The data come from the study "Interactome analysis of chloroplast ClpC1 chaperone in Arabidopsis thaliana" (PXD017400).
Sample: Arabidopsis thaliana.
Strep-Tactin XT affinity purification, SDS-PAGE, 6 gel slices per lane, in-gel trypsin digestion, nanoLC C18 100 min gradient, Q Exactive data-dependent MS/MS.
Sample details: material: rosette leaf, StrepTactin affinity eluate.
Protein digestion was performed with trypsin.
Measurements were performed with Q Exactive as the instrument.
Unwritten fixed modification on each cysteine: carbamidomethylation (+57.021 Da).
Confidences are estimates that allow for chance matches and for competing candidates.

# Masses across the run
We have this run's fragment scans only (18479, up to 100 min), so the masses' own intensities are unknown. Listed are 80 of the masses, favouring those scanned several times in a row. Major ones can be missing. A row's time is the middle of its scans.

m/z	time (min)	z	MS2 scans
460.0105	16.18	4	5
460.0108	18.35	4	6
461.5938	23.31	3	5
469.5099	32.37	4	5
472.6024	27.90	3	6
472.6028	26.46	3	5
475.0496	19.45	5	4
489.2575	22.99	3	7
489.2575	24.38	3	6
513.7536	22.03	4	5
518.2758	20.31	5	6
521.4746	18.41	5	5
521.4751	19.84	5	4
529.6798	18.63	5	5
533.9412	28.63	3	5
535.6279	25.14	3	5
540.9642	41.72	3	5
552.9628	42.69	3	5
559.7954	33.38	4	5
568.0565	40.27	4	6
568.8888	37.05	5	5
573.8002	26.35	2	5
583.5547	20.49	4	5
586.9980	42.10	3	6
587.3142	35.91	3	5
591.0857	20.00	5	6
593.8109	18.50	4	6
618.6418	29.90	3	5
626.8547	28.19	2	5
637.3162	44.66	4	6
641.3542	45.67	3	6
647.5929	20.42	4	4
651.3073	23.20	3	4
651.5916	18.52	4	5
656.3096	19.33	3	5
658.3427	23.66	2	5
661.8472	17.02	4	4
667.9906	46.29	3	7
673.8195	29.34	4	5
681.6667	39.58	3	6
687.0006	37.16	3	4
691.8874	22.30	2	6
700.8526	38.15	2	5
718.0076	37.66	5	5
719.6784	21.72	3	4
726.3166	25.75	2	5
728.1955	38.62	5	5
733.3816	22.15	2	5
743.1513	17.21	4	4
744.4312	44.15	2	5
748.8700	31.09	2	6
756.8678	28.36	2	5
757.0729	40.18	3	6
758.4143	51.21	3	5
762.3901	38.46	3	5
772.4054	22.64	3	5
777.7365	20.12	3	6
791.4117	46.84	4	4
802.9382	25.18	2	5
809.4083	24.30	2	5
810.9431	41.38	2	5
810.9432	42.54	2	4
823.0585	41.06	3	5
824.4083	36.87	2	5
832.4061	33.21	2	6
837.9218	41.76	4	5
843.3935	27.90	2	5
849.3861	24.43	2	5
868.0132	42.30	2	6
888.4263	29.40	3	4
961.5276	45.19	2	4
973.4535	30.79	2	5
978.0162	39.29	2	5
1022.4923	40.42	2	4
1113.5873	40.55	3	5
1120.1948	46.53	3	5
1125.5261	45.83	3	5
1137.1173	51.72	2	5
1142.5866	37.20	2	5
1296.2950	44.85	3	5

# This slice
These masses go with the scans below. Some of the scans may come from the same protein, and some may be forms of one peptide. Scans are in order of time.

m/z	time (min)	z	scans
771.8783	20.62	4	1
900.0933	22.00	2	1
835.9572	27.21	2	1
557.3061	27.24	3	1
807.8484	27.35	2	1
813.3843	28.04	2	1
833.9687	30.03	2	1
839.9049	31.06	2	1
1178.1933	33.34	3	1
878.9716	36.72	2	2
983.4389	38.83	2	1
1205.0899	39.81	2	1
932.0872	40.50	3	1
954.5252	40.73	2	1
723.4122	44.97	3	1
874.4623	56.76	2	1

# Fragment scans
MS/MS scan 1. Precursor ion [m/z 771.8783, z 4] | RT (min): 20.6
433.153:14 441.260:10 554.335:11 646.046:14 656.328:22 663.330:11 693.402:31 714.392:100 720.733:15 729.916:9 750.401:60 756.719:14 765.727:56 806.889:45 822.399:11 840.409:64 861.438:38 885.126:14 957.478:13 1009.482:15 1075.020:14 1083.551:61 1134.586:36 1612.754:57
Candidate: SEDTASQVTPSQKIPETTDTKPSPPAEDK
Reliability: about even, 60%
Other possibilities: none of these [about even, 40%]
Protein: Dihydrolipoyllysine-residue succinyltransferase component of 2-oxoglutarate dehydrogenase complex 2, mitochondrial (At4g26910, Q8H107), if the peptide is right
Assignments:
ion	m/z
b_4	433.153
y_6	656.328
y_15++	806.889
y_8-H2O	822.399
y_8	840.409
y_20-NH3++	1075.020
y_20++	1083.551
y_15	1612.754

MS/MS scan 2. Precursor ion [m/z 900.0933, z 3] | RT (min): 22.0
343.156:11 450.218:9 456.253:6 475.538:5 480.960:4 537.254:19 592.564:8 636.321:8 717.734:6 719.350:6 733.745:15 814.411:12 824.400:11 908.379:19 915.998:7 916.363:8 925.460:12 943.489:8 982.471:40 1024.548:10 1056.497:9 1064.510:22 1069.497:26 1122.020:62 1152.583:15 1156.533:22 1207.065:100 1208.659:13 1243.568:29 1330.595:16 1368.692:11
Candidate: ADVGIDSRPIGASESSSSGTSTVSSTDK
Reliability: almost certain, 99%
Protein: Iron-sulfur cluster assembly SufBD family protein ABCI8, chloroplastic (ABCI8, Q9ZS97)
Assignments:
ion	m/z
b_4	343.156
y_4	450.218
b_5	456.253
y_5	537.254
y_6	636.321
y_7-H2O	719.350
b_8	814.411
y_8	824.400
y_9	925.460
y_10	982.471
b_10	1024.548
y_22++	1064.510
y_11	1069.497
y_23++	1122.020
b_12	1152.583
y_12	1156.533
y_25++	1207.065
y_13	1243.568
y_14	1330.595
b_14	1368.692

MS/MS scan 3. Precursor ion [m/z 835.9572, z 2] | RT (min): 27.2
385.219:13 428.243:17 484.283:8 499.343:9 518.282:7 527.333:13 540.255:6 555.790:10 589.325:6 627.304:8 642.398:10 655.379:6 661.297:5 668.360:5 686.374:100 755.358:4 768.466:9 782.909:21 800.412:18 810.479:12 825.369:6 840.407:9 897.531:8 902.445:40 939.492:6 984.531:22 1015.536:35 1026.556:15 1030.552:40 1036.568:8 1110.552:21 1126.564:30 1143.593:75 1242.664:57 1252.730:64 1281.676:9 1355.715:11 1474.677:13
Candidate: AKDLVQITDPAEIEK via the M+1 peak
Reliability: almost certain, 99%
Protein: Glutamyl-tRNA(Gln) amidotransferase subunit B, chloroplastic/mitochondrial (GATB, Q9FV81)
Assignments:
ion	m/z
y_4	518.282
y_5	589.325
b_6	655.379
y_6-H2O	668.360
y_6	686.374
b_7	768.466
y_8	902.445
b_9	984.531
y_9	1015.536
y_10-NH3	1126.564
y_10	1143.593
y_11	1242.664
b_12	1281.676

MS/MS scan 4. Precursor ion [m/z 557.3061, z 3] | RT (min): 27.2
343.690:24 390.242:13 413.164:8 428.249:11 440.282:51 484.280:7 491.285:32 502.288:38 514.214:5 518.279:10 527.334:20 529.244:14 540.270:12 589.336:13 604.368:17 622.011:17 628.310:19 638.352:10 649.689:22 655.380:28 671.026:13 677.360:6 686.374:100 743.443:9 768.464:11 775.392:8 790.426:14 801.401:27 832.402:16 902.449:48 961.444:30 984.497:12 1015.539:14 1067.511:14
Candidate: AKDLVQITDPAEIEK
Reliability: highly likely, 90%
Protein: Glutamyl-tRNA(Gln) amidotransferase subunit B, chloroplastic/mitochondrial (GATB, Q9FV81)
Assignments:
ion	m/z
y_6++	343.690
b_4	428.249
y_4	518.279
int. PAEIE	540.270
b_6-NH3	638.352
b_6	655.380
y_6	686.374
b_7	768.464
y_7	801.401
y_8	902.449
y_9	1015.539

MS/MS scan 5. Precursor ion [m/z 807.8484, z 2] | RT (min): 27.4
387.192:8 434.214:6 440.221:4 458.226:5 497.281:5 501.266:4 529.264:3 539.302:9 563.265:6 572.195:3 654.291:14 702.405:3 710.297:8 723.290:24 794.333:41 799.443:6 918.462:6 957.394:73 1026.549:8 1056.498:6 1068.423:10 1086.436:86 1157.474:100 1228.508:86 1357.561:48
Candidate: SGIEAAEYACEMQR
Reliability: almost certain, 99%
Protein: Glutamyl-tRNA(Gln) amidotransferase subunit B, chloroplastic/mitochondrial (GATB, Q9FV81)
Assignments:
ion	m/z
b_4	387.192
y_3	434.214
b_5-H2O	440.221
b_5	458.226
a_6	501.266
b_6	529.264
y_4	563.265
y_5	723.290
y_6	794.333
y_7	957.394
y_8-H2O	1068.423
y_8	1086.436
y_9	1157.474
y_10	1228.508
y_11	1357.561

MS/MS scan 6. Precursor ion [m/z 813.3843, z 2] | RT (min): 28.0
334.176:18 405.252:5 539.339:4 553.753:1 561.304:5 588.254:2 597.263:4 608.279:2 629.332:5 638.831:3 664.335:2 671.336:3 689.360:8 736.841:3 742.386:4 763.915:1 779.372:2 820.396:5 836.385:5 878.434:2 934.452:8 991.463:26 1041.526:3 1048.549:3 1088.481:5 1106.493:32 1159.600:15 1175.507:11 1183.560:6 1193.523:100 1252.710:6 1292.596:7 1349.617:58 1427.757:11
Candidate: YLGVSN(deam)GNMQEGSLR
Reliability: almost certain, 99%
Protein: Glutamyl-tRNA(Gln) amidotransferase subunit B, chloroplastic/mitochondrial (GATB, Q9FV81)
Assignments:
ion	m/z
b_3	334.176
y_10++	553.753
y_5	561.304
y_11-H2O++	588.254
y_11++	597.263
y_6-H2O	671.336
y_6	689.360
y_7	820.396
y_8	934.452
y_9	991.463
y_10-H2O	1088.481
y_10	1106.493
y_11-H2O	1175.507
y_11	1193.523
y_12	1292.596
y_13	1349.617

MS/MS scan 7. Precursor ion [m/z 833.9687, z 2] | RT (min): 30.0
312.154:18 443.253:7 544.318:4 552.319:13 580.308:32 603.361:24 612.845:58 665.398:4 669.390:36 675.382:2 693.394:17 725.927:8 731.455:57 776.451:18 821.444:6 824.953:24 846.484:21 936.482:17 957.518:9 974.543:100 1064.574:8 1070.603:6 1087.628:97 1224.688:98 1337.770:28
Candidate: DTILHIQDKPALFR
Reliability: almost certain, 99%
Protein: Phosphoethanolamine N-methyltransferase 2 (NMT2, Q944H0) (or a close relative)
Assignments:
ion	m/z
b_3-H2O	312.154
b_4	443.253
y_9++	544.318
b_5	580.308
y_5	603.361
y_10++	612.845
a_6	665.398
y_11++	669.390
b_6-H2O	675.382
b_6	693.394
y_12++	725.927
y_6	731.455
y_13++	776.451
b_7	821.444
y_7	846.484
b_8	936.482
y_8-NH3	957.518
y_8	974.543
b_9	1064.574
y_9-NH3	1070.603
y_9	1087.628
y_10	1224.688
y_11	1337.770

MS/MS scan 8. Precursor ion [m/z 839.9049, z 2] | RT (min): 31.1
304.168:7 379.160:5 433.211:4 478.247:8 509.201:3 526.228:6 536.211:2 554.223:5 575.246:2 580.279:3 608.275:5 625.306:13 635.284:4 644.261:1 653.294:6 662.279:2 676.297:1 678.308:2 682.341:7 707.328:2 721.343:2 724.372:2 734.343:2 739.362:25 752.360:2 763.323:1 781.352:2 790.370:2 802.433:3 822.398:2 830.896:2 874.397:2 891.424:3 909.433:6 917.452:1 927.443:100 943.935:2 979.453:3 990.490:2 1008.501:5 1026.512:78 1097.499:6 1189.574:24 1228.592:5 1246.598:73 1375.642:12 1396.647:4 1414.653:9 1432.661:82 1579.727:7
Candidate: VFGEGYVSTGGFETTK
Reliability: almost certain, 99%
Protein: Phosphoethanolamine N-methyltransferase 2 (NMT2, Q944H0)
Assignments:
ion	m/z
b_3	304.168
b_4	433.211
y_4	478.247
b_6-H2O	635.284
b_6	653.294
y_6	682.341
a_7	724.372
y_7	739.362
b_7	752.360
y_15++	790.370
y_8-H2O	822.398
precursor-H2O++	830.896
y_9-H2O	909.433
y_9	927.443
b_10-H2O	979.453
y_10-H2O	1008.501
y_10	1026.512
y_11	1189.574
y_12-H2O	1228.592
y_12	1246.598
y_13	1375.642
y_14-H2O	1414.653
y_14	1432.661
y_15	1579.727

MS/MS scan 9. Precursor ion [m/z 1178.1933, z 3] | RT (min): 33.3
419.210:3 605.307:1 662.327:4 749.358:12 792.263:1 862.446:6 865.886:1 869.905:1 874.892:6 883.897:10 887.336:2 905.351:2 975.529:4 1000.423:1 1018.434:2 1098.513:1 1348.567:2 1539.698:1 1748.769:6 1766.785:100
Candidate: SFPDTDSSFSYFKSVAGNLNLVHTTETCNYM
Reliability: less likely, 35%
Other possibilities: none of these [more likely than not, 65%]
Protein: Pentatricopeptide repeat-containing protein At4g31850, chloroplastic (PGR3, Q9SZ52), if the peptide is right
Assignments:
ion	m/z
b_16-H2O++	874.892
b_16++	883.897
b_16-H2O	1748.769
b_16	1766.785

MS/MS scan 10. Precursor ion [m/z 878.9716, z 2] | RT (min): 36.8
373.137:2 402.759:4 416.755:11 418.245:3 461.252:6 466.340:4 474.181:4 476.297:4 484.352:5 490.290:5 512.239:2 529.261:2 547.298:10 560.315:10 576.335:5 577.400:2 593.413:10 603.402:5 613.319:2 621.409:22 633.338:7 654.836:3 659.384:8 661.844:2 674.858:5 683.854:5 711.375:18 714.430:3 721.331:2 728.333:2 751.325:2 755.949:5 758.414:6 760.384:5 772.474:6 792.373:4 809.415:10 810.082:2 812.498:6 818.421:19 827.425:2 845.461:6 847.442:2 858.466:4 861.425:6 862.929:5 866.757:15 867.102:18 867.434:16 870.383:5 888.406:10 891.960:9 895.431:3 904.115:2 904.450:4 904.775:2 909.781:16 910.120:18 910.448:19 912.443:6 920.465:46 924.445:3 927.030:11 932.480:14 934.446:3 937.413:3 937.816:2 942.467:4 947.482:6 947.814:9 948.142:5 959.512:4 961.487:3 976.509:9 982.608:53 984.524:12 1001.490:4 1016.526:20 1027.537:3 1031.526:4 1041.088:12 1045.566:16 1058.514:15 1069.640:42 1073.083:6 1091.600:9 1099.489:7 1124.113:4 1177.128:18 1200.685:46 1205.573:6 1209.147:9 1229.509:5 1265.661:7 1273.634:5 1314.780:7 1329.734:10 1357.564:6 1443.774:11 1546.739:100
Candidate: ALENEMSPILVVATNR
Reliability: almost certain, 99%
Protein: RuvB-like helicase (AT9943_LOCUS23344, A0A7G2FL66)
Assignments:
ion	m/z
y_4	461.252
y_5	560.315
y_6	659.384
y_7	772.474
y_9	982.608
y_10	1069.640
y_11	1200.685
y_12	1329.734
y_13	1443.774
Another precursor seems to contribute: GETLQEYWWCTER (2+), giving b_5 529.261, y_5 751.325, y_8 1229.509, y_9 1357.564

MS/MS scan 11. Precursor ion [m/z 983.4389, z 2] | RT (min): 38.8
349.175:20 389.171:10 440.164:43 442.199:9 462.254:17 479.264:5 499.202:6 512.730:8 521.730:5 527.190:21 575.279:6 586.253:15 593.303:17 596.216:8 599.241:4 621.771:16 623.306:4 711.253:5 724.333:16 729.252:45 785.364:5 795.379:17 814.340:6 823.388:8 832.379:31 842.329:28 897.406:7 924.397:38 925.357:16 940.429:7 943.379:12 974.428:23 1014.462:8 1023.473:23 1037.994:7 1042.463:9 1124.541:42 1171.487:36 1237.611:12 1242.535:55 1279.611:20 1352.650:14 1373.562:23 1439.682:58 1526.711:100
Candidate: (ac)-MEHSSDLTVEAMMLDSK
Reliability: almost certain, 99%
Protein: Phosphoethanolamine N-methyltransferase 2 (NMT2, Q944H0)
Assignments:
ion	m/z
y_3	349.175
b_3	440.164
y_4	462.254
a_4	499.202
b_9-H2O++	512.730
b_9++	521.730
b_4	527.190
y_5-H2O	575.279
b_10++	586.253
y_5	593.303
b_5-H2O	596.216
b_11++	621.771
b_6-H2O	711.253
y_6	724.333
b_6	729.252
y_7	795.379
a_7	814.340
y_15-H2O++	823.388
y_15++	832.379
b_7	842.329
b_8-H2O	925.357
b_8	943.379
precursor-H2O++	974.428
a_9	1014.462
y_9	1023.473
b_9	1042.463
y_10	1124.541
b_10	1171.487
y_11	1237.611
b_11	1242.535
y_12	1352.650
b_12	1373.562
y_13	1439.682
y_14	1526.711

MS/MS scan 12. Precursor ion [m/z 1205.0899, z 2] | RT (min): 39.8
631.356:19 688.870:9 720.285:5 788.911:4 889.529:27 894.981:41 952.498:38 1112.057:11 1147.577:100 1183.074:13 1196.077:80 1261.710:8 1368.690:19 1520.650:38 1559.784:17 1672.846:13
Candidate: DAGFDDVIAEDRTDQFVQVLR
Reliability: highly likely, 90%
Protein: Phosphoethanolamine N-methyltransferase 2 (NMT2, Q944H0)
Assignments:
ion	m/z
y_10++	631.356
y_11++	688.870
b_7	720.285
y_13++	788.911
y_7	889.529
y_15++	894.981
y_16++	952.498
y_19++	1112.057
y_20++	1147.577
precursor-H2O++	1196.077
y_10	1261.710
b_14	1520.650
y_13-NH3	1559.784

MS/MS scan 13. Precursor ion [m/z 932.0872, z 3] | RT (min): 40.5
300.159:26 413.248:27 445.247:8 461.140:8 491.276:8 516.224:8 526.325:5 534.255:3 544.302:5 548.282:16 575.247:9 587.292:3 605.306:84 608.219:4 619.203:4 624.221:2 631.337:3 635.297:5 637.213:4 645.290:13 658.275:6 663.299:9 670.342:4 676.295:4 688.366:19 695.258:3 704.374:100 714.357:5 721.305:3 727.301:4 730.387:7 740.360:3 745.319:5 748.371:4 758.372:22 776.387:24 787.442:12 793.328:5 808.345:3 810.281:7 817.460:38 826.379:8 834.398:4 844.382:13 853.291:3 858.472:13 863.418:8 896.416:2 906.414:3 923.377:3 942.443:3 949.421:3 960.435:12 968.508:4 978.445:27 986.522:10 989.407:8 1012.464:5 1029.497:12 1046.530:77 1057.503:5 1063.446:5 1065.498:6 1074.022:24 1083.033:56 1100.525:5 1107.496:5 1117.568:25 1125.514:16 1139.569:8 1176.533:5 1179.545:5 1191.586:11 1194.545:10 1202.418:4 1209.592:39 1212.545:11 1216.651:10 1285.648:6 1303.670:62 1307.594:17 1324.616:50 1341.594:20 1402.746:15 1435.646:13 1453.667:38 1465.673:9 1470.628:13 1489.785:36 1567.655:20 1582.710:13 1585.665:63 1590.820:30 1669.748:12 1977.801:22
Candidate: EKEEFISDFSEEDYNDIVGGWSAK
Reliability: almost certain, 99%
Protein: Phosphoethanolamine N-methyltransferase 2 (NMT2, Q944H0)
Assignments:
ion	m/z
b_4	516.224
int. KEEF	534.255
y_5	548.282
y_6-H2O	587.292
y_6	605.306
b_5-H2O	645.290
b_5	663.299
y_7	704.374
b_12-NH3++	727.301
b_6-H2O	758.372
b_6	776.387
b_13++	793.328
y_8	817.460
y_15-H2O++	826.379
b_7	863.418
b_15-NH3++	923.377
b_8-H2O	960.435
b_8	978.445
b_16++	989.407
y_10-NH3	1029.497
y_10	1046.530
b_9-H2O	1107.496
b_9	1125.514
y_11-H2O	1191.586
b_10-H2O	1194.545
y_11	1209.592
b_10	1212.545
y_12-NH3	1307.594
y_12	1324.616
b_11	1341.594
y_13-H2O	1435.646
y_13	1453.667
b_12	1470.628
b_13-H2O	1567.655
y_14	1582.710
b_13	1585.665
y_15	1669.748
b_16	1977.801

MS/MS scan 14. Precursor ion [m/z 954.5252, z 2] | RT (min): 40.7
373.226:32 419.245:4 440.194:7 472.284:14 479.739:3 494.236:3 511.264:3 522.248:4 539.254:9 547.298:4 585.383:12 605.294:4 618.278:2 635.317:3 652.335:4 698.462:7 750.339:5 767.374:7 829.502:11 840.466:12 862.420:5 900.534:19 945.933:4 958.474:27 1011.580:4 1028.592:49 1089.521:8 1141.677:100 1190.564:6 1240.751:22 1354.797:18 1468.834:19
Candidate: IDPNNNVIQAMILVPTR
Reliability: almost certain, 99%
Protein: DEAD-box ATP-dependent RNA helicase 12 (RH12, Q9M2E0)
Assignments:
ion	m/z
y_3	373.226
int. PNNN	440.194
y_4	472.284
y_5	585.383
y_6	698.462
b_7-NH3	750.339
b_7	767.374
y_7	829.502
y_15++	840.466
y_8	900.534
y_9-NH3	1011.580
y_9	1028.592
y_10	1141.677
y_11	1240.751
y_12	1354.797
y_13	1468.834

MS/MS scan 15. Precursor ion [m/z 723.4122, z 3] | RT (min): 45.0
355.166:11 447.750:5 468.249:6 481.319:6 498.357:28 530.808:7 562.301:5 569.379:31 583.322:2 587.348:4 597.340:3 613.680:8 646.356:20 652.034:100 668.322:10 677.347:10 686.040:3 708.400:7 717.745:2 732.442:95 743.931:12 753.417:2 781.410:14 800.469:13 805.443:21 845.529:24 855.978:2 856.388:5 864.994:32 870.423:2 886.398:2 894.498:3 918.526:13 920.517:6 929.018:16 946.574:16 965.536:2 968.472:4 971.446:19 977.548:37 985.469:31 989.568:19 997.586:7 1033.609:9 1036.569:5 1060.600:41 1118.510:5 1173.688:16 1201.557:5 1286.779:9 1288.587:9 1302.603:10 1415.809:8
Candidate: LTPQELAELIAAIKDGTISGK
Reliability: almost certain, 99%
Protein: Glutamyl-tRNA(Gln) amidotransferase subunit B, chloroplastic/mitochondrial (GATB, Q9FV81)
Assignments:
ion	m/z
int. PQEL	468.249
y_11++	530.808
y_12++	587.348
y_19+++	652.034
int. PQELAE	668.322
y_7	677.347
y_14++	708.400
precursor-NH3+++	717.745
y_15++	743.931
b_7	753.417
y_16++	800.469
y_8	805.443
y_17-H2O++	855.978
y_17++	864.994
y_9	918.526
y_18-NH3++	920.517
y_18++	929.018
y_19++	977.548
y_10	989.568
y_11	1060.600
y_12	1173.688
y_13	1286.779
y_14	1415.809

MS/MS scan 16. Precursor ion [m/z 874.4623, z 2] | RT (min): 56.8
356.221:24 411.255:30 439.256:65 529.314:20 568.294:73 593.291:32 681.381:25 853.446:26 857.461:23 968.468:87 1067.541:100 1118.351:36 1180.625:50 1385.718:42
Candidate: (pyro)-QTLLELVDFIQSGSSK
Reliability: highly likely, 90%
Protein: Serine/threonine protein phosphatase 2A 57 kDa regulatory subunit B' beta isoform (B'BETA, O04376)
Assignments:
ion	m/z
int. LLE	356.221
b_4	439.256
b_5	568.294
y_6	593.291
b_6	681.381
y_8	853.446
y_9	968.468
y_10	1067.541
y_11	1180.625

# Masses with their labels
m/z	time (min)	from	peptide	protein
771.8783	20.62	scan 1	SEDTASQVTPSQKIPETTDTKPSPPAEDK (uncertain)	At4g26910, if the peptide is right
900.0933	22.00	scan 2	ADVGIDSRPIGASESSSSGTSTVSSTDK	ABCI8
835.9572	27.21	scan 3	AKDLVQITDPAEIEK via the M+1 peak	GATB
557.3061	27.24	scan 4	AKDLVQITDPAEIEK	GATB
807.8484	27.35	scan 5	SGIEAAEYACEMQR	GATB
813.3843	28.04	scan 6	YLGVSN(deam)GNMQEGSLR	GATB
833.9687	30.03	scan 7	DTILHIQDKPALFR	NMT2 (or a close relative)
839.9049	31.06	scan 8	VFGEGYVSTGGFETTK	NMT2
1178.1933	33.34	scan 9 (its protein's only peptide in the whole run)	SFPDTDSSFSYFKSVAGNLNLVHTTETCNYM (only a guess)	PGR3, if the peptide is right (rests on one peptide)
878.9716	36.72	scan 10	ALENEMSPILVVATNR	RuvB-like helicase (A0A7G2FL66)
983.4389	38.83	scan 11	(ac)-MEHSSDLTVEAMMLDSK	NMT2
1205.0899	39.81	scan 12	DAGFDDVIAEDRTDQFVQVLR	NMT2
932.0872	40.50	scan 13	EKEEFISDFSEEDYNDIVGGWSAK	NMT2
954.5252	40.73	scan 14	IDPNNNVIQAMILVPTR	RH12
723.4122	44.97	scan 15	LTPQELAELIAAIKDGTISGK	GATB
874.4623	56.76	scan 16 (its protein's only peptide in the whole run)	(pyro)-QTLLELVDFIQSGSSK	B'BETA (rests on one peptide)

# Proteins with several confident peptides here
- Scans 3, 4, 5, 6 and 15: 4 peptides of Glutamyl-tRNA(Gln) amidotransferase subunit B, chloroplastic/mitochondrial (GATB, Q9FV81). These scans cover residues 232-245, 249-263, 438-458 and 480-494 of its 550 residues.
- Scans 7, 8, 11, 12 and 13: 5 peptides of Phosphoethanolamine N-methyltransferase 2 (NMT2, Q944H0). These scans cover residues 17-33, 257-272, 356-369, 420-440 and 449-472 of its 491 residues. 1 of the peptides could also come from a close relative.